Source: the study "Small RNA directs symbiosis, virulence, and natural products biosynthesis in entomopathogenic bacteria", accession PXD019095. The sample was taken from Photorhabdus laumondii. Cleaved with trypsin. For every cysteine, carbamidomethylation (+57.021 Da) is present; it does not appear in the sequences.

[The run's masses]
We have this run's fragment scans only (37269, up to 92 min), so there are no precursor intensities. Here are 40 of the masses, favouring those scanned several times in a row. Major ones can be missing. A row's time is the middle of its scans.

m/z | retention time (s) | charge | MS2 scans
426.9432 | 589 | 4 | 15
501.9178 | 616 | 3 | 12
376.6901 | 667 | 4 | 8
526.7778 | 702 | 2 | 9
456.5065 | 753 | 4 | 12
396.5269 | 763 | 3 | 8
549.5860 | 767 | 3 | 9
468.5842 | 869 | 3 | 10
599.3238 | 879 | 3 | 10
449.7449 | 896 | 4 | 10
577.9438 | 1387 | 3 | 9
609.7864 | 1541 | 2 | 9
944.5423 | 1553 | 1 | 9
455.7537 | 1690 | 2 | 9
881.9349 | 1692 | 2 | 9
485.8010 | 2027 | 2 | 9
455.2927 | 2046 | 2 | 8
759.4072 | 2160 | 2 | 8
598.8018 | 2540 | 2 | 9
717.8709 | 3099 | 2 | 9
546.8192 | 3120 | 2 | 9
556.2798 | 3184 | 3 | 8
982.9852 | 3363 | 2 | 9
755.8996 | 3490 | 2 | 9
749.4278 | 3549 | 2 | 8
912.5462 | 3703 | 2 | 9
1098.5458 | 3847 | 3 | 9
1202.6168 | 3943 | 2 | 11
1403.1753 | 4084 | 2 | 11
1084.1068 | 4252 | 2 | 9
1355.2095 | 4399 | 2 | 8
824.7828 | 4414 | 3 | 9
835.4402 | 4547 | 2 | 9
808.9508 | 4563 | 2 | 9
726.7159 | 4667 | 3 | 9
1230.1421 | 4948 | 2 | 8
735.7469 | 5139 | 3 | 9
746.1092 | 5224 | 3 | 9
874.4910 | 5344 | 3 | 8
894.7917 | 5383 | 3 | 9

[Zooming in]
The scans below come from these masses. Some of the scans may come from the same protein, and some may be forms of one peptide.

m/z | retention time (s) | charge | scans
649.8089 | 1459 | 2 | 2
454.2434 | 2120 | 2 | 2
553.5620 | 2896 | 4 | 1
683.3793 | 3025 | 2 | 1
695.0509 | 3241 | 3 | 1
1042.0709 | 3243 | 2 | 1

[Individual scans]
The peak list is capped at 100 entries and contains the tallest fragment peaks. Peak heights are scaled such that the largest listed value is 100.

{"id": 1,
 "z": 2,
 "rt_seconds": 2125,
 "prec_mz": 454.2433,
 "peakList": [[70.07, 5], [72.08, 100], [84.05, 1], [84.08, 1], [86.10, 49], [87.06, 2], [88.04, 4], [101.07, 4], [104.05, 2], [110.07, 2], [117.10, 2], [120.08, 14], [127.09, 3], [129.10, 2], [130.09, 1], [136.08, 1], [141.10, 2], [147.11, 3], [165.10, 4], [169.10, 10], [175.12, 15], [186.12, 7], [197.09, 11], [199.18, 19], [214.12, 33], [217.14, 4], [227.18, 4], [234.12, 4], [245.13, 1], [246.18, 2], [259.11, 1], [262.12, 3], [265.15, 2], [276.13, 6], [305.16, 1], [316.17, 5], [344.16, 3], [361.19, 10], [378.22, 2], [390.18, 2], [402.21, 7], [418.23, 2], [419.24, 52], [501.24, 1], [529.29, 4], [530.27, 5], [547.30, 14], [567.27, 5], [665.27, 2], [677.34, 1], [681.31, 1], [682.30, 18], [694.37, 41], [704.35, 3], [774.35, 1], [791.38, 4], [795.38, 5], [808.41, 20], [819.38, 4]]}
Possible sequences: {"VNFQPFR": "confident, 99%"}
Source protein: LPS O-antigen length regulator (fepE, A0A6L9JRS9)
Fragment assignments:
- 70.07: imm(P)
- 72.08: imm(V)
- 84.05: imm(Q-NH3)
- 87.06: imm(N)
- 101.07: imm(Q)
- 120.08: imm(F)
- 175.12: y1+
- 186.12: a2+
- 197.09: b2-NH3+
- 214.12: b2+
- 217.14: internal PF-CO
- 234.12: internal NF-CO
- 245.13: internal PF
- 262.12: internal NF
- 276.13: internal FQ
- 305.16: y2-NH3+
- 344.16: b3-NH3+
- 361.19: b3+
- 390.18: internal NFQ
- 402.21: y3-NH3+
- 419.24: y3+
- 529.29: y4-H2O+
- 530.27: y4-NH3+
- 547.30: y4+
- 677.34: y5-NH3+
- 694.37: y5+
- 791.38: y6-NH3+
- 808.41: y6+

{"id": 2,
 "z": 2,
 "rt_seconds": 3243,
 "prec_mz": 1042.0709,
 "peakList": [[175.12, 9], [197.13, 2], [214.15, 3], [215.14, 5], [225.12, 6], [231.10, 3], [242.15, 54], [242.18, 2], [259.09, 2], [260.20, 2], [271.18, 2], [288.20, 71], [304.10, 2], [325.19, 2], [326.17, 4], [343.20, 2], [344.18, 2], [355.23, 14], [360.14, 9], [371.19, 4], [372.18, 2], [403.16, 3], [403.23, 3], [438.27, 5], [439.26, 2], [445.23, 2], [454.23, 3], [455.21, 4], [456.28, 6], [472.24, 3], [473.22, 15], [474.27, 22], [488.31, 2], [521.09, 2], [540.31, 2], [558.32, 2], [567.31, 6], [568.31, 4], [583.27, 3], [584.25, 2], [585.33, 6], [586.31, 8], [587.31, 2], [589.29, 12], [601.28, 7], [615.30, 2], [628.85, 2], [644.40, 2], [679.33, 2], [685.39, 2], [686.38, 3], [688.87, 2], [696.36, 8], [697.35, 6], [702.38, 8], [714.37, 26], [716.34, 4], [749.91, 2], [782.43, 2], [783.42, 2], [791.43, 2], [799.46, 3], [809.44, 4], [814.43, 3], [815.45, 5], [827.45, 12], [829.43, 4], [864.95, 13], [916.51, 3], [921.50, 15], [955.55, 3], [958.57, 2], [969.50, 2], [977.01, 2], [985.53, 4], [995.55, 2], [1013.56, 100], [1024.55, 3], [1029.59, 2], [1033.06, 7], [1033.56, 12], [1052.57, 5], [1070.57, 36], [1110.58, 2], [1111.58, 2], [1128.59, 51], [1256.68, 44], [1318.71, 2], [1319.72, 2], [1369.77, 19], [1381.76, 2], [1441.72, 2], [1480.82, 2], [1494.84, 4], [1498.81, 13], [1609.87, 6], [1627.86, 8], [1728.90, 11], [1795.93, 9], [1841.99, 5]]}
Possible sequences: {"LQITEEIKDPTLIDADLR": "confident, 99%"}
Source protein: LPS O-antigen length regulator (fepE, A0A6L9JRS9)
Fragment assignments:
- 175.12: y1+
- 197.13: internal IT-H2O
- 214.15: a2+
- 215.14: internal IT
- 225.12: b2-NH3+
- 231.10: internal TE
- 242.15: b2+
- 242.18: internal IK
- 259.09: internal EE
- 271.18: y2-NH3+
- 288.20: y2+
- 325.19: internal QIT-H2O
- 326.17: internal ITE-H2O
- 343.20: internal QIT
- 344.18: internal ITE
- 355.23: b3+
- 360.14: internal TEE
- 372.18: internal EEI
- 403.23: y3+
- 438.27: b4-H2O+
- 439.26: b4-NH3+
- 456.28: b4+
- 472.24: internal QITE
- 473.22: internal ITEE
- 474.27: y4+
- 540.31: internal PTLID
- 567.31: b5-H2O+
- 585.33: b5+
- 589.29: y5+
- 628.85: y11++
- 685.39: y12++
- 686.38: a6+
- 696.36: b6-H2O+
- 697.35: b6-H2O+ isotope
- 702.38: y6+
- 714.37: b6+
- 749.91: y13++
- 799.46: a7+
- 809.44: b7-H2O+
- 814.43: y14++
- 815.45: y7+
- 827.45: b7+
- 864.95: y15++
- 916.51: y8+
- 921.50: y16++
- 955.55: b8+
- 977.01: y17-NH3++
- 985.53: y17++
- 995.55: y9-H2O+
- 1013.56: y9+
- 1033.06: prec-H2O++
- 1033.56: prec-NH3++
- 1052.57: b9-H2O+
- 1070.57: b9+
- 1110.58: y10-H2O+
- 1111.58: y10-H2O+ isotope
- 1128.59: y10+
- 1256.68: y11+
- 1369.77: y12+
- 1381.76: b12+
- 1494.84: b13+
- 1498.81: y13+
- 1609.87: b14+
- 1627.86: y14+
- 1728.90: y15+
- 1795.93: b16+
- 1841.99: y16+

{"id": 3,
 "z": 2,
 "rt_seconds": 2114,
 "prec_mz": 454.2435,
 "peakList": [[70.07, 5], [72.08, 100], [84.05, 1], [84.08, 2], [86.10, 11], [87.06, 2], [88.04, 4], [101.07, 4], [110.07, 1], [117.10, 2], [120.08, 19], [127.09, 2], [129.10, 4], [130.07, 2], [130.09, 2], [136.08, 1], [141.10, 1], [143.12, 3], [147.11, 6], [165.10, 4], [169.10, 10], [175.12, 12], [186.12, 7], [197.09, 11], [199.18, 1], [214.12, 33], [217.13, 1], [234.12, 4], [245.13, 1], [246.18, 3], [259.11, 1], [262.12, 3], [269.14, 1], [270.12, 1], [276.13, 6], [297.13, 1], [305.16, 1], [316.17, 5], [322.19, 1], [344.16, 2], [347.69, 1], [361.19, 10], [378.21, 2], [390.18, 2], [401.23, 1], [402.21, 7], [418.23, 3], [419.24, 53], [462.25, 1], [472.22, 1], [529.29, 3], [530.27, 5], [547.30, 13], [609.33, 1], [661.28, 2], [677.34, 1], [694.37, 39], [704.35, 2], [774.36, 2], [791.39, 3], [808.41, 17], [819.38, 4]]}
Same precursor as scan 1 and at about the same time. Shared peaks include scan 1's b2+, b3+, y1+, y3+, y4+, y5+ and y6+.
Possible sequences: {"VNFQPFR": "confident, 99%"}
Source protein: LPS O-antigen length regulator (fepE, A0A6L9JRS9)
Fragment assignments:
- 70.07: imm(P)
- 72.08: imm(V)
- 84.05: imm(Q-NH3)
- 87.06: imm(N)
- 101.07: imm(Q)
- 120.08: imm(F)
- 175.12: y1+
- 186.12: a2+
- 197.09: b2-NH3+
- 214.12: b2+
- 217.13: internal PF-CO
- 234.12: internal NF-CO
- 245.13: internal PF
- 262.12: internal NF
- 276.13: internal FQ
- 305.16: y2-NH3+
- 322.19: y2+
- 344.16: b3-NH3+
- 347.69: y5++
- 361.19: b3+
- 390.18: internal NFQ
- 401.23: y3-H2O+
- 402.21: y3-NH3+
- 419.24: y3+
- 472.22: b4-NH3+
- 529.29: y4-H2O+
- 530.27: y4-NH3+
- 547.30: y4+
- 677.34: y5-NH3+
- 694.37: y5+
- 791.39: y6-NH3+
- 808.41: y6+

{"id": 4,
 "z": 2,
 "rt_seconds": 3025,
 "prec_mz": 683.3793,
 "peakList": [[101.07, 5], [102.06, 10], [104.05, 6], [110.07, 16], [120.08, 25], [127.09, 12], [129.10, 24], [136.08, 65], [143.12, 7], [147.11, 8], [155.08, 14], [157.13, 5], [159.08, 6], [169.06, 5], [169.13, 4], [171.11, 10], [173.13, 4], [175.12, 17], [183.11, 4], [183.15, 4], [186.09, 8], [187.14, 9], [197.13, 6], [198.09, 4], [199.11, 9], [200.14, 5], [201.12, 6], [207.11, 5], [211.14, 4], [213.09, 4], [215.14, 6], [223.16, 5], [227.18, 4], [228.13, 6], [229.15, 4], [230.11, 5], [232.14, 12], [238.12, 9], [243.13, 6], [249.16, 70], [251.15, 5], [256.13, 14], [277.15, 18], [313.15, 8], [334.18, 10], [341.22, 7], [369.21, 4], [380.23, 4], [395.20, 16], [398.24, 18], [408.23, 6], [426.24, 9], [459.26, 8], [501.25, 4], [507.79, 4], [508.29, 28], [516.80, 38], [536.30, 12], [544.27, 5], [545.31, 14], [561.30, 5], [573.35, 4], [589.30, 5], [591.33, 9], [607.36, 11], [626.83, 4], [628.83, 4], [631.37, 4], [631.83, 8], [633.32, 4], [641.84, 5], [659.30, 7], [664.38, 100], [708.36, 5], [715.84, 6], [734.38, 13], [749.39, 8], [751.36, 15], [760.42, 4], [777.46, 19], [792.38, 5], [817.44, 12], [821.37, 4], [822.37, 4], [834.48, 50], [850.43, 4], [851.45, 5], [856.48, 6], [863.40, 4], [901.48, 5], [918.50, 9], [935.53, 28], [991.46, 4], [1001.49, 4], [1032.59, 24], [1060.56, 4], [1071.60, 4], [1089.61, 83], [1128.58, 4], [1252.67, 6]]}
Possible sequences: {"LYGPTGIGVLYGR": "confident, 99%"}
Source protein: Cysteine desulfurase (sufS, Q7N3U5)
Fragment assignments:
- 127.09: internal GP-CO
- 136.08: imm(Y)
- 143.12: internal GI-CO
- 155.08: internal GP
- 159.08: internal TG
- 171.11: internal GI
- 175.12: y1+
- 199.11: internal PT
- 228.13: internal GIG
- 232.14: y2+
- 238.12: internal GPT-H2O
- 249.16: a2+
- 256.13: internal GPT
- 277.15: b2+
- 313.15: internal GPTG
- 334.18: b3+
- 369.21: internal PTGI
- 395.20: y3+
- 426.24: internal PTGIG
- 459.26: y9-H2O++
- 507.79: y10-H2O++
- 508.29: y4+
- 516.80: y10++
- 536.30: y11-H2O++
- 545.31: y11++
- 561.30: a6+
- 589.30: b6+
- 607.36: y5+
- 626.83: y12++
- 664.38: y6+
- 777.46: y7+
- 834.48: y8+
- 935.53: y9+
- 1032.59: y10+
- 1071.60: y11-H2O+
- 1089.61: y11+
- 1252.67: y12+

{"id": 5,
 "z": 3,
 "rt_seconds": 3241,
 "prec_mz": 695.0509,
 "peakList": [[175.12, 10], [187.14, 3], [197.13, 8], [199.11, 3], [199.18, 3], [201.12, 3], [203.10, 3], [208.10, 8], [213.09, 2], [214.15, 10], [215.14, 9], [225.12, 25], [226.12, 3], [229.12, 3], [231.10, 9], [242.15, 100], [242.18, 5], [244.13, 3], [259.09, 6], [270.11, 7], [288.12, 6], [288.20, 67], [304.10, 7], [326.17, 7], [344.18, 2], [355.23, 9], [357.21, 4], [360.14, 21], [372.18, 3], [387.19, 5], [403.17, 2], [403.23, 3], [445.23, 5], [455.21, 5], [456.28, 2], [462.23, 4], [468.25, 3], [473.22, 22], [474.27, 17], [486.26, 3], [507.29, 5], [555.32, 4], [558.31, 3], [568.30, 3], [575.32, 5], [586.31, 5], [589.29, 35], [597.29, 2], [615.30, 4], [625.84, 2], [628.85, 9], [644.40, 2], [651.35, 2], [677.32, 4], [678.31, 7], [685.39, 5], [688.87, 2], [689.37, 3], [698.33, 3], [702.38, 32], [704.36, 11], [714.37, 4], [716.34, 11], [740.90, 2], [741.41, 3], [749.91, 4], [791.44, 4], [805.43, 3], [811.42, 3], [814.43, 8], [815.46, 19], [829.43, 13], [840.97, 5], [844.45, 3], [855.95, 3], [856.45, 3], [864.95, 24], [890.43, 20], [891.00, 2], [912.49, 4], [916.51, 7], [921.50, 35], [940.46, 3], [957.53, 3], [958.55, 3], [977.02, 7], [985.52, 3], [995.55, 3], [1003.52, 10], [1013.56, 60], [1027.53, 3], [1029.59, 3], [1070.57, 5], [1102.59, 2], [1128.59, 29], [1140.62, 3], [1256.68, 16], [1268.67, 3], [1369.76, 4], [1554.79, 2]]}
Same neutral mass as scan 2, at another charge and at about the same time. Recurring here: scan 2's y11++, y12+, y12++, y13++, y14++, y15++, y16++ and y17++.
Possible sequences: {"LQITEEIKDPTLIDADLR": "confident, 99%"}
Source protein: LPS O-antigen length regulator (fepE, A0A6L9JRS9)
Fragment assignments:
- 175.12: y1+
- 187.14: internal IT-CO
- 197.13: internal IT-H2O
- 199.11: internal PT
- 201.12: internal ID-CO
- 203.10: internal TE-CO
- 213.09: internal DP
- 214.15: a2+
- 215.14: internal IT
- 225.12: b2-NH3+
- 226.12: b2-NH3+ isotope
- 229.12: internal ID
- 231.10: internal TE
- 242.15: b2+
- 242.18: internal IK
- 244.13: internal KD
- 259.09: internal EE
- 288.20: y2+
- 326.17: internal ITE-H2O
- 344.18: internal ITE
- 355.23: b3+
- 357.21: internal IKD
- 360.14: internal TEE
- 372.18: internal EEI
- 403.23: y3+
- 456.28: b4+
- 473.22: internal ITEE
- 486.26: internal EIKD
- 507.29: y9++
- 568.30: b5-NH3+
- 575.32: b10-H2O++
- 589.29: y5+
- 625.84: b11-H2O++
- 628.85: y11++
- 685.39: y12++
- 689.37: prec-NH3+++
- 702.38: y6+
- 714.37: b6+
- 740.90: y13-H2O++
- 741.41: y13-H2O++ isotope
- 749.91: y13++
- 814.43: y14++
- 815.46: y7+
- 855.95: y15-H2O++
- 856.45: y15-NH3++
- 864.95: y15++
- 912.49: y16-H2O++
- 916.51: y8+
- 921.50: y16++
- 977.02: y17-NH3++
- 985.52: y17++
- 995.55: y9-H2O+
- 1013.56: y9+
- 1070.57: b9+
- 1128.59: y10+
- 1256.68: y11+
- 1268.67: b11+
- 1369.76: y12+
Probably co-isolated: GTEVLWEITADR [z=2] - b3+ 288.12, b4+ 387.19, y4+ 462.23, y6+ 704.36, y7+ 890.43, y8+ 1003.52, y9+ 1102.59

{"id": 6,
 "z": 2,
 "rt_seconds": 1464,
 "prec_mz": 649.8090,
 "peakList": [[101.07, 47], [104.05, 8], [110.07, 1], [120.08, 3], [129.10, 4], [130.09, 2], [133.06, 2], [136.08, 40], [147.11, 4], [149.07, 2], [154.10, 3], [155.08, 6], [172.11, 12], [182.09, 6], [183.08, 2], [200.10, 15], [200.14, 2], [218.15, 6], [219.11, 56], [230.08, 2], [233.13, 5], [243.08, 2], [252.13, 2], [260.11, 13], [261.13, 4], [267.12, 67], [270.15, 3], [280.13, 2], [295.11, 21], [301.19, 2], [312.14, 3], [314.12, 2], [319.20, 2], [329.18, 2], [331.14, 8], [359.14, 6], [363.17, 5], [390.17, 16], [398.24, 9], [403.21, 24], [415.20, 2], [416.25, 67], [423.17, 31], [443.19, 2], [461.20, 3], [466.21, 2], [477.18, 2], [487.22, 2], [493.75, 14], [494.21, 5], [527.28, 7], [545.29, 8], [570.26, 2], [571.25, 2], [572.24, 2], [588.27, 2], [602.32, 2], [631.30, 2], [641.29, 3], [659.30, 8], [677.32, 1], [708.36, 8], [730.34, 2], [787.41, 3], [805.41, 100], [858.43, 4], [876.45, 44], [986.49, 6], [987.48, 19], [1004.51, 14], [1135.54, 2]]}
Possible sequences: {"YMQAPYEPTAK": "confident, 99%"}
Source protein: LPS O-antigen length regulator (fepE, A0A6L9JRS9)
Fragment assignments:
- 101.07: imm(Q)
- 104.05: imm(M)
- 129.10: y1-H2O+
- 130.09: y1-NH3+
- 136.08: imm(Y)
- 147.11: y1+
- 172.11: internal QA-CO
- 200.10: internal QA
- 200.14: y2-H2O+
- 218.15: y2+
- 233.13: internal PY-CO
- 252.13: internal PTA-H2O
- 260.11: internal MQ
- 261.13: internal PY
- 267.12: a2+
- 270.15: internal PTA
- 295.11: b2+
- 301.19: y3-H2O+
- 319.20: y3+
- 331.14: internal MQA
- 390.17: internal PYE
- 398.24: y4-H2O+
- 403.21: y7++
- 416.25: y4+
- 423.17: b3+
- 461.20: internal APYE
- 466.21: a4+
- 477.18: b4-NH3+
- 487.22: internal PYEP
- 493.75: y9-H2O++
- 494.21: b4+
- 527.28: y5-H2O+
- 545.29: y5+
- 588.27: internal PYEPT
- 659.30: internal PYEPTA
- 708.36: y6+
- 787.41: y7-H2O+
- 805.41: y7+
- 876.45: y8+
- 986.49: y9-H2O+
- 987.48: y9-NH3+
- 1004.51: y9+
- 1135.54: y10+

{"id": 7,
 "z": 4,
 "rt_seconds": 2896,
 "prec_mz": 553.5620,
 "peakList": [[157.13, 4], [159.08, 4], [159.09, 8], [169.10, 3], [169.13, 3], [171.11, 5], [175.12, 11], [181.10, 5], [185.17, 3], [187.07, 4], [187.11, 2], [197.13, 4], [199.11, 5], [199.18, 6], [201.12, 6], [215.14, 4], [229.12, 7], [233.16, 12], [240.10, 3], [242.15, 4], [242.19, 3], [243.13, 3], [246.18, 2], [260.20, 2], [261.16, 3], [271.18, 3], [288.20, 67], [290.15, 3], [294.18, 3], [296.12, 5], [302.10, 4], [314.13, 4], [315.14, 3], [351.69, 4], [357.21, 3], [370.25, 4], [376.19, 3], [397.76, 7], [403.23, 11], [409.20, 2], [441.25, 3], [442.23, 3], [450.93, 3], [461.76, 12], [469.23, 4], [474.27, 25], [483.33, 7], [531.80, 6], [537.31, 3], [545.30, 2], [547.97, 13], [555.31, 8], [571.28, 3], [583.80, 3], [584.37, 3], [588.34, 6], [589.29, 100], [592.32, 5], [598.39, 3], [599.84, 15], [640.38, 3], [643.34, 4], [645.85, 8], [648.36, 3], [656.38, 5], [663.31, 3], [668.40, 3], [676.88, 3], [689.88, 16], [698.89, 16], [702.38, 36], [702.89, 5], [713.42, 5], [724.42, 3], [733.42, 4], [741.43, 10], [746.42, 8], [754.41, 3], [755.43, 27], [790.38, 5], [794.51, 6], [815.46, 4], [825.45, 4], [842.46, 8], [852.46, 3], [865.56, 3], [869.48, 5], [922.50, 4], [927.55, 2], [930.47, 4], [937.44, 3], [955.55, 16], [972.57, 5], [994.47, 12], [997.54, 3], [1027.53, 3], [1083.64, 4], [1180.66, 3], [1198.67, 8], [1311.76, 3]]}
Compared with scan 5, the neutral mass is about 128.09 Da heavier. The peaks in common include scan 5's y1+, y2+, y3+, y5+, y6+ and y7+. Moved by the same mass: that scan's b2+ to 370.25 (b3+ here), b3+ to 483.33 (b4+ here), b4+ to 584.37 (b5+ here), b6+ to 842.46 (b7+ here), b9+ to 1198.67 (b10+ here).
Possible sequences: {"KLQITEEIKDPTLIDADLR": "confident, 99%"}
Source protein: LPS O-antigen length regulator (fepE, A0A6L9JRS9)
Fragment assignments:
- 159.08: internal DA-CO
- 171.11: internal PT-CO
- 175.12: y1+
- 181.10: internal PT-H2O
- 187.07: internal DA
- 197.13: internal IT-H2O
- 199.11: internal PT
- 201.12: internal ID-CO
- 215.14: internal IT
- 229.12: internal ID
- 233.16: b4-H2O++
- 242.15: internal LQ
- 242.19: b2+
- 243.13: internal EI
- 271.18: y2-NH3+
- 288.20: y2+
- 296.12: internal DPT-H2O
- 302.10: internal DAD
- 314.13: internal DPT
- 351.69: y6++
- 357.21: b6++
- 370.25: b3+
- 403.23: y3+
- 442.23: internal KDPT
- 474.27: y4+
- 483.33: b4+
- 571.28: y5-H2O+
- 584.37: b5+
- 589.29: y5+
- 599.84: b10++
- 648.36: b11++
- 676.88: y12-NH3++
- 689.88: b12-H2O++
- 698.89: b12++
- 702.38: y6+
- 713.42: b6+
- 746.42: b13-H2O++
- 755.43: b13++
- 815.46: y7+
- 842.46: b7+
- 869.48: b15++
- 927.55: a8+
- 955.55: b8+
- 1083.64: b9+
- 1180.66: b10-H2O+
- 1198.67: b10+

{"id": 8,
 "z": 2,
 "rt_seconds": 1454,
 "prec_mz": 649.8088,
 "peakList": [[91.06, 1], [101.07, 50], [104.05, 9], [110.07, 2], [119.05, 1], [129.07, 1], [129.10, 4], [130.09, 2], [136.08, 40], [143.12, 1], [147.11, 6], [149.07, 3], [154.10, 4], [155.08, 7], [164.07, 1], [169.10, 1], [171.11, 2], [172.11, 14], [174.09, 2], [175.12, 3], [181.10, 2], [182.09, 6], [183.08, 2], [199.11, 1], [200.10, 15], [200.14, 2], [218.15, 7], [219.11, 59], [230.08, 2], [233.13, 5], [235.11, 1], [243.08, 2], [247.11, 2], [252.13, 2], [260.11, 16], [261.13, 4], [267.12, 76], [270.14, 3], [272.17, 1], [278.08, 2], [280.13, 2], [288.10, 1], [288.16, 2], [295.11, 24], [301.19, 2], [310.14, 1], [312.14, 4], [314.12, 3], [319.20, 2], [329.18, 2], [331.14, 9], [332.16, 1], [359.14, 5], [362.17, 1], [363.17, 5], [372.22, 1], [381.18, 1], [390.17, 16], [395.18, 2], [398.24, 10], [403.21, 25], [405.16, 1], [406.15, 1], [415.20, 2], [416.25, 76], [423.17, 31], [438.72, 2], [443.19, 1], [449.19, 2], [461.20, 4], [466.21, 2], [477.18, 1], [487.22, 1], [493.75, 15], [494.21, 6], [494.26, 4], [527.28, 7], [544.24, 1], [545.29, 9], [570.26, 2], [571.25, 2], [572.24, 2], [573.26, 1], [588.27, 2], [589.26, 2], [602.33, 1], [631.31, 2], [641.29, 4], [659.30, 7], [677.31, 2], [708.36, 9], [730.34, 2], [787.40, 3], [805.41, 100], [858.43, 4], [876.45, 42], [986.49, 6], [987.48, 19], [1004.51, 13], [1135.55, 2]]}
The same precursor as scan 6 and at about the same time. Recurring here: that scan's y4+, y5+, y6+, y7+, y7++, y8+, y9+ and y10+.
Possible sequences: {"YMQAPYEPTAK": "confident, 99%"}
Source protein: LPS O-antigen length regulator (fepE, A0A6L9JRS9)
Fragment assignments:
- 101.07: imm(Q)
- 104.05: imm(M)
- 129.10: y1-H2O+
- 130.09: y1-NH3+
- 136.08: imm(Y)
- 147.11: y1+
- 169.10: internal AP
- 171.11: internal PT-CO
- 172.11: internal QA-CO
- 181.10: internal PT-H2O
- 199.11: internal PT
- 200.10: internal QA
- 200.14: y2-H2O+
- 218.15: y2+
- 233.13: internal PY-CO
- 252.13: internal PTA-H2O
- 260.11: internal MQ
- 261.13: internal PY
- 267.12: a2+
- 270.14: internal PTA
- 295.11: b2+
- 301.19: y3-H2O+
- 319.20: y3+
- 331.14: internal MQA
- 332.16: internal APY
- 390.17: internal PYE
- 395.18: a3+
- 398.24: y4-H2O+
- 403.21: y7++
- 405.16: b3-H2O+
- 406.15: b3-NH3+
- 416.25: y4+
- 423.17: b3+
- 438.72: y8++
- 461.20: internal APYE
- 466.21: a4+
- 477.18: b4-NH3+
- 487.22: internal PYEP
- 493.75: y9-H2O++
- 494.21: b4+
- 494.26: y9-H2O++ isotope
- 527.28: y5-H2O+
- 545.29: y5+
- 588.27: internal PYEPT
- 659.30: internal PYEPTA
- 708.36: y6+
- 787.40: y7-H2O+
- 805.41: y7+
- 858.43: y8-H2O+
- 876.45: y8+
- 986.49: y9-H2O+
- 987.48: y9-NH3+
- 1004.51: y9+
- 1135.55: y10+

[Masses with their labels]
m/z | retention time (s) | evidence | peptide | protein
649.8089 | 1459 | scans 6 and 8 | YMQAPYEPTAK | fepE
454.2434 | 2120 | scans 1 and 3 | VNFQPFR | fepE
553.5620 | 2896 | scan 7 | KLQITEEIKDPTLIDADLR | fepE
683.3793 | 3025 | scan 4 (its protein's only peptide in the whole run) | LYGPTGIGVLYGR | sufS (rests on one peptide)
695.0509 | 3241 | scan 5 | LQITEEIKDPTLIDADLR | fepE
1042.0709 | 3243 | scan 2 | LQITEEIKDPTLIDADLR | fepE

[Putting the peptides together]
- Scans 1, 2, 3, 5, 6, 7 and 8: 4 peptides of LPS O-antigen length regulator (fepE, A0A6L9JRS9). These scans cover residues 278-296 and 313-330 of its 367 residues.